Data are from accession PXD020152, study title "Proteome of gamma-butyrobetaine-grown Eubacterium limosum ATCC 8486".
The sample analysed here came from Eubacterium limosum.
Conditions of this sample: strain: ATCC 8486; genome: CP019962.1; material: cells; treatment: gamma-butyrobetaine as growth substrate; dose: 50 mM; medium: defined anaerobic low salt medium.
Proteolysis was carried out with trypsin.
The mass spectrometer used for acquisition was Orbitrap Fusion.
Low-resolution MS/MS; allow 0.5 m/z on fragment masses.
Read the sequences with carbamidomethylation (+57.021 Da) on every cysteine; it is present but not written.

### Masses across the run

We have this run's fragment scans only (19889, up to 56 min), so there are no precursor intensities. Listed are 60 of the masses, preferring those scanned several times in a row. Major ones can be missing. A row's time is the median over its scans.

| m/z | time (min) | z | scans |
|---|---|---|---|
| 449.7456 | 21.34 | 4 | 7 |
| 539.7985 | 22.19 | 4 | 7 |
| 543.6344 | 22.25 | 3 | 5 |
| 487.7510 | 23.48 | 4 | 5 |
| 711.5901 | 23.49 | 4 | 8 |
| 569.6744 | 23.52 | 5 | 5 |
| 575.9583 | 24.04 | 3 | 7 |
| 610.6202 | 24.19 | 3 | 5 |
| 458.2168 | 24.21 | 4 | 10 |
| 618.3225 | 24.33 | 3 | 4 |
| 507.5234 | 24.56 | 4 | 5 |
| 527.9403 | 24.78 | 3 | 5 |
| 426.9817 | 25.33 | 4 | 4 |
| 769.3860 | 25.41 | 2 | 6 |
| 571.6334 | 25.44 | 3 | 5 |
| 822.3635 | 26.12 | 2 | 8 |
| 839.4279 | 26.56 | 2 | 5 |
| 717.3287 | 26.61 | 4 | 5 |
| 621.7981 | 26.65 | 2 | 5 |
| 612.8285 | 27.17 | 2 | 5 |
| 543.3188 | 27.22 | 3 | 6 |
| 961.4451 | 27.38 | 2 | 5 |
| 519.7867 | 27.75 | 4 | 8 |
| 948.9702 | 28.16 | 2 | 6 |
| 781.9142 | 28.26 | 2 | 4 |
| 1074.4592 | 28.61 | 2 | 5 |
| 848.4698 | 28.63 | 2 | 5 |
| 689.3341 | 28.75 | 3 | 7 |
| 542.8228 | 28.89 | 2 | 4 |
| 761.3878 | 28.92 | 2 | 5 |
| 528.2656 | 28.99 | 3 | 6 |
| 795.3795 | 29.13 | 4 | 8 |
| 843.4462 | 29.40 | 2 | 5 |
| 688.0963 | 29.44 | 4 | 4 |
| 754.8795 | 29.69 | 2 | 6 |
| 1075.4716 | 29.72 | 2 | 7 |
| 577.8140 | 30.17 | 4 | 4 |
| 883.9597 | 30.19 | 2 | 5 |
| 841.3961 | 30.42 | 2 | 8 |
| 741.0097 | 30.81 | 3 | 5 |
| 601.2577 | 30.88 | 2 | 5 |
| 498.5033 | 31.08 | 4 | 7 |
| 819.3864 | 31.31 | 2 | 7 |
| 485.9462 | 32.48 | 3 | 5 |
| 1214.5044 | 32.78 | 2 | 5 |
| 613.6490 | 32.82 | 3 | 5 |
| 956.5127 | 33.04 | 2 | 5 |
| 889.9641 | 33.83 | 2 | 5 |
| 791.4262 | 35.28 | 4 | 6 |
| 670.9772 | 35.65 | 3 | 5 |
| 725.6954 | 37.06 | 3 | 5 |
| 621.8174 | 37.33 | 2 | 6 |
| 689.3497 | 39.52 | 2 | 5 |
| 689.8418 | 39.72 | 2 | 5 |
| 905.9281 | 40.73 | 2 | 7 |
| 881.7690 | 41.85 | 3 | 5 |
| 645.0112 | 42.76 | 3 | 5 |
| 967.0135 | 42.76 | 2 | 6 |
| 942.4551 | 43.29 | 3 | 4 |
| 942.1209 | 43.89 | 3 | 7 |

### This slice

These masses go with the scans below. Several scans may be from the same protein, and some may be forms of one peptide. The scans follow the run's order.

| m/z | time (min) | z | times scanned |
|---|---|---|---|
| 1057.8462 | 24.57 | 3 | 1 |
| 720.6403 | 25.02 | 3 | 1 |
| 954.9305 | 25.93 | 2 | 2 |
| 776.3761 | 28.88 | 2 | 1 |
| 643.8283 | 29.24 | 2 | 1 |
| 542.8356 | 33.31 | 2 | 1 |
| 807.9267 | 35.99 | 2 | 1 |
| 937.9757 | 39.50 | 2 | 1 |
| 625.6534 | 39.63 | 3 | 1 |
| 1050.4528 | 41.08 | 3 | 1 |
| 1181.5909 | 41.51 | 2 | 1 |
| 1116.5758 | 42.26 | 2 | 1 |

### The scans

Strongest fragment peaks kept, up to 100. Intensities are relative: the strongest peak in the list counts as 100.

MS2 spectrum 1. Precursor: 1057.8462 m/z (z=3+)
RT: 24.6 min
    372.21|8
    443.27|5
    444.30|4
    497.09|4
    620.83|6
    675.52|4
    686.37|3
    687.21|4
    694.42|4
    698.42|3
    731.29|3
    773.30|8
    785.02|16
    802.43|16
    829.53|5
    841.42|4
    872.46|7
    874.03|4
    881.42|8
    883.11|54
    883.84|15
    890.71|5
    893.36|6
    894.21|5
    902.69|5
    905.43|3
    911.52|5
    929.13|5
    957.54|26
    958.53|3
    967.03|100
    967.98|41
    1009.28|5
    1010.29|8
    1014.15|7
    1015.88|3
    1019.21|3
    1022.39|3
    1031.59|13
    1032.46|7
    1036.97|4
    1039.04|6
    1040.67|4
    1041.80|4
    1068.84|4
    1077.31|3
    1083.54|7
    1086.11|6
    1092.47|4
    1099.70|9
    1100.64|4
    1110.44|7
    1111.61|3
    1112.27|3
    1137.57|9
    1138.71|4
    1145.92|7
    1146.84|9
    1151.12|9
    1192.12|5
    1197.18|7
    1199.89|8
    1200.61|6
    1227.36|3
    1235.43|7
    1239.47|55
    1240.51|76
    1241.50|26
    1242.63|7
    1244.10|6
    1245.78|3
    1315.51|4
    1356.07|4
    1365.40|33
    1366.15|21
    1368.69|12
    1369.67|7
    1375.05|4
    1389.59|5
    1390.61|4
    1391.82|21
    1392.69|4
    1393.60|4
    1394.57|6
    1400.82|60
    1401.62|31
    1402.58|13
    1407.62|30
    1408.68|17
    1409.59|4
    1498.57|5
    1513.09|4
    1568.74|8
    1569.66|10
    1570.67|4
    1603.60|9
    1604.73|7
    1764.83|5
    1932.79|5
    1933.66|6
Top hit: HVASASEQAQTEPAPVAEQPAAEVSNEAPQK, very high, 99%
Peak annotations:
* 372.21 = y3 +PQK
* 443.27 = y4 +A
* 686.37 = y6 +NE
* 773.30 = y7 +S
* 872.46 = y8 +V
* 1240.51 = y12
* 1368.69 = y13 +Q
* 1568.74 = y15 +AE
* 785.02 = y15++
* 1764.83 = y17 +PV
* 883.11 = y17++
* 1932.79 = y19 +PA
* 967.03 = y19++
* 1031.59 = y20++ +E
* 1145.92 = y22++ +QT
* 1245.78 = y24++ +QA
* 881.42 = b9
* 1110.44 = b11 +QT
* 1239.47 = b12 +E
* 1407.62 = b14 +PA
* 1603.60 = b16 +PV
* 802.43 = b16++
* 1086.11 = b22++
* 1365.40 = b27++
* 1400.82 = b28++ +A
* 1513.09 = b30++ +PQ
* 1092.47 = b11-H2O
* 957.54 = b19-H2O++
* 1391.82 = b28-H2O++
* 1111.61 = b11 isotope
* 1241.50 = y12 isotope
* 1369.67 = y13 isotope
* 1408.68 = b14 isotope
* 1604.73 = b16 isotope
* 1933.66 = y19 isotope

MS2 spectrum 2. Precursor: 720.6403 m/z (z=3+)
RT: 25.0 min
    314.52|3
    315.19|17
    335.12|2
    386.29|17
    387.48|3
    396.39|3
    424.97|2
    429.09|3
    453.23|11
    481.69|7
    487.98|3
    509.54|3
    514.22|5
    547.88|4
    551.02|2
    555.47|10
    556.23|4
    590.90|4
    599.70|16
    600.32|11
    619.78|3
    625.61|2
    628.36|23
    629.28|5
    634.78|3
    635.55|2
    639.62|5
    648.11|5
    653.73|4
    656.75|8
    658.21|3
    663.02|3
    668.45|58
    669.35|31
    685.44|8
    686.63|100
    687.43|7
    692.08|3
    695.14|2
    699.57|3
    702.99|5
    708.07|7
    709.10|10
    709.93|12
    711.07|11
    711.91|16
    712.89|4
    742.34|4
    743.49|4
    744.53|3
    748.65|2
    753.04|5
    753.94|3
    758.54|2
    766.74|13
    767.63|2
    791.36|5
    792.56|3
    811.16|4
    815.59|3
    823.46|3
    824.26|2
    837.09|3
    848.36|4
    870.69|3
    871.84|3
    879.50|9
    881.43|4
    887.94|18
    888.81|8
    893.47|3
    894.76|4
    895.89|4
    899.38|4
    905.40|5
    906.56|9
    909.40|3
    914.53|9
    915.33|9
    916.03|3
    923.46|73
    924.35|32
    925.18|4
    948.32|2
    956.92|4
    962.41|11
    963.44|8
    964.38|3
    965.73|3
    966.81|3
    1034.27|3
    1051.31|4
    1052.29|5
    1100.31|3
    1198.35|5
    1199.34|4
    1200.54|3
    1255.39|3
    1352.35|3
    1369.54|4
Top hit: NDGGGSGYNDNFGGGYNQAPAK, very high, 99%
Peak annotations:
* 315.19 = y3 +PAK
* 386.29 = y4 +A
* 514.22 = y5 +Q
* 628.36 = y6 +N
* 791.36 = y7 +Y
* 848.36 = y8 +G
* 905.40 = y9 +G
* 453.23 = y9++
* 962.41 = y10 +G
* 555.47 = y11++ +F
* 1051.31 = b11
* 1198.35 = b12 +F
* 599.70 = b12++
* 1255.39 = b13 +G
* 656.75 = b14++ +G
* 1369.54 = b15 +G
* 766.74 = b16++ +Y
* 887.94 = b18++ +NQ
* 923.46 = b19++ +A
* 914.53 = b19-H2O++
* 387.48 = y4 isotope
* 629.28 = y6 isotope
* 963.44 = y10 isotope
* 1199.34 = b12 isotope

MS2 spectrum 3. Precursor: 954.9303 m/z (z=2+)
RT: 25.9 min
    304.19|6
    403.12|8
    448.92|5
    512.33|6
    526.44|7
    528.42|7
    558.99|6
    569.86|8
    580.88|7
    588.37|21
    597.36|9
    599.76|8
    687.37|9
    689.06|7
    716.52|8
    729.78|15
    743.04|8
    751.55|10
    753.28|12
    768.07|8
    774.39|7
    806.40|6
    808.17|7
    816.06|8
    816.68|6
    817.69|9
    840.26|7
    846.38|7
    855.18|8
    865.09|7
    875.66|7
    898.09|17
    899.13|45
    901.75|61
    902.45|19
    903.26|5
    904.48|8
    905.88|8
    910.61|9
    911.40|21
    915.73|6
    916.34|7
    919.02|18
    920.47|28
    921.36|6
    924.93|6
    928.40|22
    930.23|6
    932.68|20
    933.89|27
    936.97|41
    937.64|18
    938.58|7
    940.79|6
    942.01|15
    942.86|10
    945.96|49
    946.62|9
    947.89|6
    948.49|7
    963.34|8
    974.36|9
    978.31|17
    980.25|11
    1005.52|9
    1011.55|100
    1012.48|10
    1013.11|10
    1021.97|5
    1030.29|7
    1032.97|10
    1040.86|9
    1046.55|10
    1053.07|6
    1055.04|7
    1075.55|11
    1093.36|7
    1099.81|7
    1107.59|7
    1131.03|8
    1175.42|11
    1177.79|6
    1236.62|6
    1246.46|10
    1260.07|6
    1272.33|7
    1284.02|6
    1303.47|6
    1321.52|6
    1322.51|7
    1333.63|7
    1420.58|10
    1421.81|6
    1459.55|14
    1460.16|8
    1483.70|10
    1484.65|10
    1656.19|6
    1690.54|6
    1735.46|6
Top hit: VMEESSAETEEVNAVER, very high, 99%
Peak annotations:
* 304.19 = y2 +ER
* 403.12 = y3 +V
* 588.37 = y5 +NA
* 687.37 = y6 +V
* 1046.55 = y9 +TEE
* 1175.42 = y10 +E
* 1246.46 = y11 +A
* 1333.63 = y12 +S
* 1420.58 = y13 +S
* 1093.36 = b10
* 1321.52 = b12 +EV
* 928.40 = y8-NH3
* 1303.47 = b12-H2O
* 945.96 = precursor-H2O++

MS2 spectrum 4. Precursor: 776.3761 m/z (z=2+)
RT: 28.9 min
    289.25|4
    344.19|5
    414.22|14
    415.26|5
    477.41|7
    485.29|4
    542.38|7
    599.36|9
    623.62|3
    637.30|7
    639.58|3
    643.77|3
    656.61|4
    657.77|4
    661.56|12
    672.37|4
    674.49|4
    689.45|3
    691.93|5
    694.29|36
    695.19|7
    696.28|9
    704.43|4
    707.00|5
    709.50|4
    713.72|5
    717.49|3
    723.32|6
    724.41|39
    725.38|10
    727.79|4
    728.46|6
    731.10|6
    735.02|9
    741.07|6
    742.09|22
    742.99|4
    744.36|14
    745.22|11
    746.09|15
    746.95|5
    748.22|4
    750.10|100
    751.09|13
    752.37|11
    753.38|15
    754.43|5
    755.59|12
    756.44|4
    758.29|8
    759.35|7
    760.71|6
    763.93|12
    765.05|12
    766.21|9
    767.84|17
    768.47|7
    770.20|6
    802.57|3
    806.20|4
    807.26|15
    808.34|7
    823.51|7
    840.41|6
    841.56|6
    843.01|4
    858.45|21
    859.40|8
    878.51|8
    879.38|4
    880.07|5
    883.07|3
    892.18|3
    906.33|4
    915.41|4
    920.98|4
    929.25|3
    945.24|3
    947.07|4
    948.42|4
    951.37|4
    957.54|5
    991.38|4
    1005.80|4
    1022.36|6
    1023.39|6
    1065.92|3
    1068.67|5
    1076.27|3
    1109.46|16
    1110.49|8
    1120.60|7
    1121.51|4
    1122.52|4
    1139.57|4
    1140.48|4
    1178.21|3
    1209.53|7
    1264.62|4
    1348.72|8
Top hit: MVLVSSGAIGCGMNR, very high, 99%
Peak annotations:
* 289.25 = y2 +NR
* 637.30 = y5 +CGM
* 694.29 = y6 +G
* 807.26 = y7 +I
* 1022.36 = y10 +SGA
* 1109.46 = y11 +S
* 661.56 = y13++ +LV
* 344.19 = b3 +MVL
* 858.45 = b9
* 915.41 = b10 +G
* 599.36 = b6-H2O
* 840.41 = b9-H2O
* 695.19 = y6 isotope
* 808.34 = y7 isotope
* 859.40 = b9 isotope
* 1110.49 = y11 isotope

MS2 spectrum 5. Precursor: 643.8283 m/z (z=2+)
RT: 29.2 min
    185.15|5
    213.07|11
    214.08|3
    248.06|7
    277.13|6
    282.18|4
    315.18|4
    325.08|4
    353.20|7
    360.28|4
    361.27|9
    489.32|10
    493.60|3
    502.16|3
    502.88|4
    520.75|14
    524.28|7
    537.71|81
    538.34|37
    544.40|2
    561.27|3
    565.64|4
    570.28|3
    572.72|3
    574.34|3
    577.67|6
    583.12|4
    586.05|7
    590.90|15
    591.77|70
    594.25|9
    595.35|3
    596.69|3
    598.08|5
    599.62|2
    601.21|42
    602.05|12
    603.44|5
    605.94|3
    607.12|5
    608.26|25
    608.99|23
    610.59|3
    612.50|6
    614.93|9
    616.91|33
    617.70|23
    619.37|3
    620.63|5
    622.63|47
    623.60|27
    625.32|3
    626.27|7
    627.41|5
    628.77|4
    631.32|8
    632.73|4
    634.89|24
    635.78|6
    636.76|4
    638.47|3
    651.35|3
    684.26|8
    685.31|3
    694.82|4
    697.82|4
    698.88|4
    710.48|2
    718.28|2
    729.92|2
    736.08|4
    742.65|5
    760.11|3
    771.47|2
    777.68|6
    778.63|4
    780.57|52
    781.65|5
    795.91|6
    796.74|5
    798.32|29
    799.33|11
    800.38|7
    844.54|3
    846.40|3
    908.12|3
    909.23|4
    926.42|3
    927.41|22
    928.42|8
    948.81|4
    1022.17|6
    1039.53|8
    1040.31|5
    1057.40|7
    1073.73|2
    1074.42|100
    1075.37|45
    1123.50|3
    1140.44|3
Top hit: VIFENCYLTK, very high, 99%
Peak annotations:
* 248.06 = y2 +TK
* 361.27 = y3 +L
* 524.28 = y4 +Y
* 684.26 = y5 +C
* 798.32 = y6 +N
* 927.41 = y7 +E
* 1074.42 = y8 +F
* 537.71 = y8++
* 594.25 = y9++ +I
* 213.07 = b2 +VI
* 360.28 = b3 +F
* 489.32 = b4 +E
* 926.42 = b7 +NCY
* 1039.53 = b8 +L
* 1140.44 = b9 +T
* 1057.40 = y8-NH3
* 1123.50 = b9-NH3
* 185.15 = a2
* 634.89 = precursor-H2O++
* 685.31 = y5 isotope
* 799.33 = y6 isotope
* 928.42 = y7 isotope
* 1075.37 = y8 isotope

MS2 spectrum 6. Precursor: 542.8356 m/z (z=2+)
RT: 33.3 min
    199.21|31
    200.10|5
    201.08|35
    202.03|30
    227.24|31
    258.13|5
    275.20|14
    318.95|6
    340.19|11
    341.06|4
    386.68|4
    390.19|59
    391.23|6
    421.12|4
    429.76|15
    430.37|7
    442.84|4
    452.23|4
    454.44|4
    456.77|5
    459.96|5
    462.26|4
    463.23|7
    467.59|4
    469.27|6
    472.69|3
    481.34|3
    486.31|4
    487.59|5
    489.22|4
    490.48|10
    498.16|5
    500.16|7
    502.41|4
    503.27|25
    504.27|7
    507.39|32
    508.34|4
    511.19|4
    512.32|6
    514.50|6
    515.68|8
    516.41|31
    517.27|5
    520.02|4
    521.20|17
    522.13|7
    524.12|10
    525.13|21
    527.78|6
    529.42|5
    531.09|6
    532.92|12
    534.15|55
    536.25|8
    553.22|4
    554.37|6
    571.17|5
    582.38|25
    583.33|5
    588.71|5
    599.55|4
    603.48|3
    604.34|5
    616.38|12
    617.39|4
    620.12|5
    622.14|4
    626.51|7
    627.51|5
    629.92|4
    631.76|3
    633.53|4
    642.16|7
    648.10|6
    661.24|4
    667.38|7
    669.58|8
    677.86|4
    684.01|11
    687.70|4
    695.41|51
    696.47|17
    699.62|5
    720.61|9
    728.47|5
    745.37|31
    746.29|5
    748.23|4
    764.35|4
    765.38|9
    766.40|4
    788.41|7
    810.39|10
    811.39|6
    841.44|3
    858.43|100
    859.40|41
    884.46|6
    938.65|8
Top hit: LIIELLDQK, very high, 99%
Peak annotations:
* 275.20 = y2 +QK
* 390.19 = y3 +D
* 503.27 = y4 +L
* 616.38 = y5 +L
* 745.37 = y6 +E
* 858.43 = y7 +I
* 429.76 = y7++
* 227.24 = b2 +LI
* 340.19 = b3 +I
* 469.27 = b4 +E
* 582.38 = b5 +L
* 695.41 = b6 +L
* 810.39 = b7 +D
* 938.65 = b8 +Q
* 258.13 = y2-NH3
* 841.44 = y7-NH3
* 199.21 = a2
* 534.15 = precursor-H2O++
* 391.23 = y3 isotope
* 504.27 = y4 isotope
* 583.33 = b5 isotope
* 617.39 = y5 isotope
* 696.47 = b6 isotope
* 746.29 = y6 isotope
* 811.39 = b7 isotope
* 859.40 = y7 isotope

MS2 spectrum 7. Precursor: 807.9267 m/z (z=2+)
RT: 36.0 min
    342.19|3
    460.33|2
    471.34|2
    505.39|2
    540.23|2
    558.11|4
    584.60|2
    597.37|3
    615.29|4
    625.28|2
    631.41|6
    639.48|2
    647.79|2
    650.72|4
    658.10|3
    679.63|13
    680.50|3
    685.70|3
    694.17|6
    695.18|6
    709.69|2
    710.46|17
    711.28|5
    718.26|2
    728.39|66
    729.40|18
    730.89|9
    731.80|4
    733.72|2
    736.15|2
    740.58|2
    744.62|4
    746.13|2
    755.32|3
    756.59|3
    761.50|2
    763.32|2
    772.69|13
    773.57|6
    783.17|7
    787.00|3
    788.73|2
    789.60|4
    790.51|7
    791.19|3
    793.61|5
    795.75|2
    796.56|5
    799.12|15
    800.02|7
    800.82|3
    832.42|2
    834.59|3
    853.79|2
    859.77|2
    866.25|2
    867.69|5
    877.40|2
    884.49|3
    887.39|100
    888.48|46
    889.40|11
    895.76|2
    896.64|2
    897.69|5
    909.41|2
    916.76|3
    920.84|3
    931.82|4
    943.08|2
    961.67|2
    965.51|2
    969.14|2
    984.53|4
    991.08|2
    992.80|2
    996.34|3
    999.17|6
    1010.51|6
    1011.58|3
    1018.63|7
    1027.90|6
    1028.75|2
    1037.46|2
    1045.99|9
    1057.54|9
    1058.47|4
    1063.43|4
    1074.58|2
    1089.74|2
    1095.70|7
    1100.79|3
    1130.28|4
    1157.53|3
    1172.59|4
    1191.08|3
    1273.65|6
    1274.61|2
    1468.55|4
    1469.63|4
Top hit: DILTDGIPGCIEALK, very high, 99%
Peak annotations:
* 460.33 = y4
* 790.51 = y7 +GCI
* 887.39 = y8 +P
* 1057.54 = y10 +GI
* 1172.59 = y11 +D
* 1273.65 = y12 +T
* 342.19 = b3 +DIL
* 615.29 = b6 +TDG
* 728.39 = b7 +I
* 540.23 = b5-H2O
* 597.37 = b6-H2O
* 710.46 = b7-H2O
* 799.12 = precursor-H2O++
* 711.28 = b7-H2O isotope
* 729.40 = b7 isotope
* 888.48 = y8 isotope
* 1058.47 = y10 isotope
* 1274.61 = y12 isotope

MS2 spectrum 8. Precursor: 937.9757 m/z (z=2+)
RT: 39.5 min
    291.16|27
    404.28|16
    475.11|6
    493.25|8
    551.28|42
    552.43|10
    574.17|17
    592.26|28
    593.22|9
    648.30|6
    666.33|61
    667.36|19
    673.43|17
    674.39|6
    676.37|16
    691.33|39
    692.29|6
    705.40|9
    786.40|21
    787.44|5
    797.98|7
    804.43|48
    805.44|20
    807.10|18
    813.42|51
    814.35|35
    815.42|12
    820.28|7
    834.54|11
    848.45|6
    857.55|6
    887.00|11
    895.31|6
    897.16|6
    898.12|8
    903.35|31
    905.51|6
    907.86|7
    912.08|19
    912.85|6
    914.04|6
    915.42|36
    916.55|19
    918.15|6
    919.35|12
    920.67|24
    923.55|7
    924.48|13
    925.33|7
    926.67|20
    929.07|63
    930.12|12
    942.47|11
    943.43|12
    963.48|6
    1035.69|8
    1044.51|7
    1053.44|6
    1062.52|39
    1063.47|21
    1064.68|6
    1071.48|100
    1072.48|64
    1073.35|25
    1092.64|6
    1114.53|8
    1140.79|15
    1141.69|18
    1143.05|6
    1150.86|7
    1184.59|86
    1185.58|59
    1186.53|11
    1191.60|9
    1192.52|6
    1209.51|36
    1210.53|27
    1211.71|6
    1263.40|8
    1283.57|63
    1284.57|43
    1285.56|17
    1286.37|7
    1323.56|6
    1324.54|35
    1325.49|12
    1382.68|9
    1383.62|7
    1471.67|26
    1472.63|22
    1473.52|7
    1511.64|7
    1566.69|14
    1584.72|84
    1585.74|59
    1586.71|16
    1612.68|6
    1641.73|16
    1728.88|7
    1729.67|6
Top hit: YVTEVVLEEFDFIGSK, very high, 99%
Peak annotations:
* 291.16 = y3 +GSK
* 404.28 = y4 +I
* 551.28 = y5 +F
* 666.33 = y6 +D
* 813.42 = y7 +F
* 942.47 = y8 +E
* 1071.48 = y9 +E
* 1184.59 = y10 +L
* 1283.57 = y11 +V
* 1382.68 = y12 +V
* 1511.64 = y13 +E
* 1612.68 = y14 +T
* 807.10 = y14++
* 493.25 = b4
* 592.26 = b5 +V
* 691.33 = b6 +V
* 804.43 = b7 +L
* 1062.52 = b9 +EE
* 1209.51 = b10 +F
* 1324.54 = b11 +D
* 1471.67 = b12 +F
* 1584.72 = b13 +I
* 1641.73 = b14 +G
* 1728.88 = b15 +S
* 648.30 = y6-H2O
* 924.48 = y8-H2O
* 1053.44 = y9-H2O
* 797.98 = y14-H2O++
* 475.11 = b4-H2O
* 574.17 = b5-H2O
* 673.43 = b6-H2O
* 786.40 = b7-H2O
* 915.42 = b8-H2O
* 1044.51 = b9-H2O
* 1191.60 = b10-H2O
* 1566.69 = b13-H2O
* 905.51 = a8
* 929.07 = precursor-H2O++
* 552.43 = y5 isotope
* 593.22 = b5 isotope
* 667.36 = y6 isotope
* 674.39 = b6-H2O isotope
* 692.29 = b6 isotope
* 805.44 = b7 isotope
* 814.35 = y7 isotope
* 916.55 = b8-H2O isotope
* 1063.47 = b9 isotope
* 1072.48 = y9 isotope
* 1185.58 = y10 isotope
* 1192.52 = b10-H2O isotope
* 1210.53 = b10 isotope
* 1284.57 = y11 isotope
* 1325.49 = b11 isotope
* 1383.62 = y12 isotope
* 1472.63 = b12 isotope
* 1585.74 = b13 isotope

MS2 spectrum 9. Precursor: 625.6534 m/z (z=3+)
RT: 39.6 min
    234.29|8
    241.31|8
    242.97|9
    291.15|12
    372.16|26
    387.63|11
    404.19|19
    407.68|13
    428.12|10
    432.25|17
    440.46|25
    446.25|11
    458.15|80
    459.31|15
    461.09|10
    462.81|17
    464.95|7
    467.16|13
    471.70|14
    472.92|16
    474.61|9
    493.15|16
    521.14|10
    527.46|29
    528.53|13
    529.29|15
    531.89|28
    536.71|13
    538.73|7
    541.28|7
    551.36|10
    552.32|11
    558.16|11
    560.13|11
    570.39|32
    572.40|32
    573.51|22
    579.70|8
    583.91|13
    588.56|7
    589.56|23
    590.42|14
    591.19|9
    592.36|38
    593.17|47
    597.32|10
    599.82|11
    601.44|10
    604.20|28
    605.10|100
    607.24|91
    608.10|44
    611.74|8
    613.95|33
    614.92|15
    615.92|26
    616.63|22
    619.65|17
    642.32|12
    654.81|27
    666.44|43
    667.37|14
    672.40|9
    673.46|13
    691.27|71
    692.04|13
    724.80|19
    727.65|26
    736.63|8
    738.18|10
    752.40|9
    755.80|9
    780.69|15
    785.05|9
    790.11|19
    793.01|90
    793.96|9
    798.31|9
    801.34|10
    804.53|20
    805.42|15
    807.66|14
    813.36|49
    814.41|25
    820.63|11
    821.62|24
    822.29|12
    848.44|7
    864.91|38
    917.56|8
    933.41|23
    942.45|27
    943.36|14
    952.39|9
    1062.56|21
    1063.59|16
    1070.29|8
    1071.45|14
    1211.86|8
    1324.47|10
The same neutral mass as scan 8, at another charge and at about the same time. Shared peaks include scan 8's b9, y3, y4, y5, y6, y7, y8 and y9.
Top hit: YVTEVVLEEFDFIGSK, very high, 99%
Peak annotations:
* 234.29 = y2 +SK
* 291.15 = y3 +G
* 404.19 = y4 +I
* 551.36 = y5 +F
* 666.44 = y6 +D
* 813.36 = y7 +F
* 942.45 = y8 +E
* 471.70 = y8++
* 1071.45 = y9 +E
* 593.17 = y10++ +L
* 642.32 = y11++ +V
* 493.15 = b4
* 592.36 = b5 +V
* 691.27 = b6 +V
* 804.53 = b7 +L
* 933.41 = b8 +E
* 467.16 = b8++
* 1062.56 = b9 +E
* 531.89 = b9++
* 605.10 = b10++ +F
* 736.63 = b12++ +DF
* 793.01 = b13++ +I
* 821.62 = b14++ +G
* 864.91 = b15++ +S
* 458.15 = b8-H2O++
* 667.37 = y6 isotope
* 814.41 = y7 isotope
* 943.36 = y8 isotope
* 1063.59 = b9 isotope

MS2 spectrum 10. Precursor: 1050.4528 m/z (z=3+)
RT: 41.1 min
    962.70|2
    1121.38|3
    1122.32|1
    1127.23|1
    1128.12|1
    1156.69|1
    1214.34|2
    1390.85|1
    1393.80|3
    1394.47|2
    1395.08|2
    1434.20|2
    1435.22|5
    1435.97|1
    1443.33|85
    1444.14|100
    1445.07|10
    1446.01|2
Top hit: AAPQPANNMPLDFDDDFHLMADDDEVPF isolated at M+2, moderate, 75%; alternatively anything else, very low, 25%
Peak annotations:
* 1121.38 = b20++
* 1393.80 = b25++
* 1443.33 = b26++ +V
* 1434.20 = b26-H2O++

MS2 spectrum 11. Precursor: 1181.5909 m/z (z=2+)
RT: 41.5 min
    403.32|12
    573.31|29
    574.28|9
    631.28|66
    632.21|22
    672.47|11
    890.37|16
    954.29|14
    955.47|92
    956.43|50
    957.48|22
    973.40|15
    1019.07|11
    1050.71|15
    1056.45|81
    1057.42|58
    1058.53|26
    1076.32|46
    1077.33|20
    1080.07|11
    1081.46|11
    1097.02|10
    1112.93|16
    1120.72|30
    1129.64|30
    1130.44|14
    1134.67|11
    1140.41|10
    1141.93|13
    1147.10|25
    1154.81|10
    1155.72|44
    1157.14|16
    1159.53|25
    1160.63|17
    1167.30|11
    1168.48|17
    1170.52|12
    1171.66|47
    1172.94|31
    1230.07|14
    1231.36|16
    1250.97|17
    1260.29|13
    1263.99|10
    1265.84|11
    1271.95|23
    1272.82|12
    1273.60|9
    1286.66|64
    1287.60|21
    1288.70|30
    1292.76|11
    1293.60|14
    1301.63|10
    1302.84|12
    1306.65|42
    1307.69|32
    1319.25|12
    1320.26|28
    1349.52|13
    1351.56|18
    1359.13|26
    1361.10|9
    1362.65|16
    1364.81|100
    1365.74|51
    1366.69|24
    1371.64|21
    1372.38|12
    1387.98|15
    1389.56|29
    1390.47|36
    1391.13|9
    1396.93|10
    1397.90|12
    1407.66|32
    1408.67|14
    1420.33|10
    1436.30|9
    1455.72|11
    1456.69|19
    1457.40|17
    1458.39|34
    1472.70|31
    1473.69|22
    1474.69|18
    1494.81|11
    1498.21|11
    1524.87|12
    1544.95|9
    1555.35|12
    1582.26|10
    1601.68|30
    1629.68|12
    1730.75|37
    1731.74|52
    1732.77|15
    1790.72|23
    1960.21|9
Top hit: VTGFAGVEEWTETPWVAVLDR, very high, 99%
Peak annotations:
* 573.31 = y5
* 672.47 = y6 +V
* 955.47 = y8 +PW
* 1056.45 = y9 +T
* 1286.66 = y11 +TE
* 1472.70 = y12 +W
* 1601.68 = y13 +E
* 1730.75 = y14 +E
* 1081.46 = y19++
* 890.37 = b9
* 1076.32 = b10 +W
* 1306.65 = b12 +TE
* 1407.66 = b13 +T
* 1159.53 = b11-H2O
* 1389.56 = b13-H2O
* 1172.94 = precursor-H2O++
* 574.28 = y5 isotope
* 956.43 = y8 isotope
* 1057.42 = y9 isotope
* 1077.33 = b10 isotope
* 1160.63 = b11-H2O isotope
* 1287.60 = y11 isotope
* 1307.69 = b12 isotope
* 1408.67 = b13 isotope
* 1473.69 = y12 isotope

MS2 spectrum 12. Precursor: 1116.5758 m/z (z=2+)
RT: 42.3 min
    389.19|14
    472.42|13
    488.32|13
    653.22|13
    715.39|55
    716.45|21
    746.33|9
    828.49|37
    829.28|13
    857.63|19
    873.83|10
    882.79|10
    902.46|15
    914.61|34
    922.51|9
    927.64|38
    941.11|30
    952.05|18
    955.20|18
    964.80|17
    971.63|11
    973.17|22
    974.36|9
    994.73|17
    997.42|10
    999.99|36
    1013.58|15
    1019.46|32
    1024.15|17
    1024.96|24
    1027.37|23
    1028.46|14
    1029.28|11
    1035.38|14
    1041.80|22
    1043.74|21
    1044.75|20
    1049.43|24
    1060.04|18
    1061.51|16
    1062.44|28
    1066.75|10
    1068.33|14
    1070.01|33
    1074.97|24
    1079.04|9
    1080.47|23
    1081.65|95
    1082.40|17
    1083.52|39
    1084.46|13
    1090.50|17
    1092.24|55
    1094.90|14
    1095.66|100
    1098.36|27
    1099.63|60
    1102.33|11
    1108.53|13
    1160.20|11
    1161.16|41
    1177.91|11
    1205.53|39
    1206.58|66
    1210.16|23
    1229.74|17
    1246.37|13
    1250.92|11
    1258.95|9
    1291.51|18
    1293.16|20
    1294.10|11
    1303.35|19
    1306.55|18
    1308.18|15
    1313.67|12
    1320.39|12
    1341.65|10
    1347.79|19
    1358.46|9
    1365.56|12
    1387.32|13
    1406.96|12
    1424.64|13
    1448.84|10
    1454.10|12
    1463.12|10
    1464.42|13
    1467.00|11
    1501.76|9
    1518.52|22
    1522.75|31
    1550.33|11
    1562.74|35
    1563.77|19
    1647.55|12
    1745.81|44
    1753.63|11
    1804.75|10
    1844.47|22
Top hit: NAIENGADEIDYVINIVELK, high, 90%
Peak annotations:
* 389.19 = y3 +ELK
* 488.32 = y4 +V
* 715.39 = y6 +NI
* 828.49 = y7 +I
* 927.64 = y8 +V
* 1090.50 = y9 +Y
* 1205.53 = y10 +D
* 1562.74 = y13 +DEI
* 1804.75 = y16 +NGA
* 1024.15 = y18++ +IE
* 914.61 = b9
* 1027.37 = b10 +I
* 653.22 = b7-NH3
* 716.45 = y6 isotope
* 1028.46 = b10 isotope
* 1563.77 = y13 isotope

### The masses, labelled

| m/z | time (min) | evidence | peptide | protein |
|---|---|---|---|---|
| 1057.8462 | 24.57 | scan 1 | HVASASEQAQTEPAPVAEQPAAEVSNEAPQK | AAA domain (Dynein-related subfamily) (A0AAC9W379) |
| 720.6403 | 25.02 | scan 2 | NDGGGSGYNDNFGGGYNQAPAK | ssb |
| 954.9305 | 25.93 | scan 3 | VMEESSAETEEVNAVER | AAA domain (Dynein-related subfamily) (A0AAC9W379) |
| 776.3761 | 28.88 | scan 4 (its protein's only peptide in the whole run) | MVLVSSGAIGCGMNR | proB (rests on one peptide) |
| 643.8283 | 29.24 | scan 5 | VIFENCYLTK | deoC |
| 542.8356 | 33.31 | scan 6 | LIIELLDQK | AAA domain (Dynein-related subfamily) (A0AAC9W379) |
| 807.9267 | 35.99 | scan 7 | DILTDGIPGCIEALK | AAA domain (Dynein-related subfamily) (A0AAC9W379) |
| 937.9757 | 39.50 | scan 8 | YVTEVVLEEFDFIGSK | ssb |
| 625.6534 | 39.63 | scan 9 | YVTEVVLEEFDFIGSK | ssb |
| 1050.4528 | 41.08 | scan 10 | AAPQPANNMPLDFDDDFHLMADDDEVPF isolated at M+2 (uncertain) | ssb, if the peptide is right |
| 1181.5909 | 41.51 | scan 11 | VTGFAGVEEWTETPWVAVLDR | AAA domain (Dynein-related subfamily) (A0AAC9W379) |
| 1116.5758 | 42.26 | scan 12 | NAIENGADEIDYVINIVELK | deoC |

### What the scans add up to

- Scans 1, 3, 6, 7 and 11: 5 peptides of AAA domain (Dynein-related subfamily) (B2M23_13105, A0AAC9W379). These scans cover residues 266-274, 312-326, 335-355, 558-588 and 604-620 of its 1001 residues.
- Scans 2, 8 and 9: 2 peptides of Single-stranded DNA-binding protein (ssb, A0AAC9W251). These scans cover residues 89-126 of its 154 residues. Scan 10 may belong here too.
- Scans 5 and 12: 2 peptides of Deoxyribose-phosphate aldolase (deoC, A0ABT5UJQ9). These scans cover residues 85-104 and 131-140 of its 226 residues.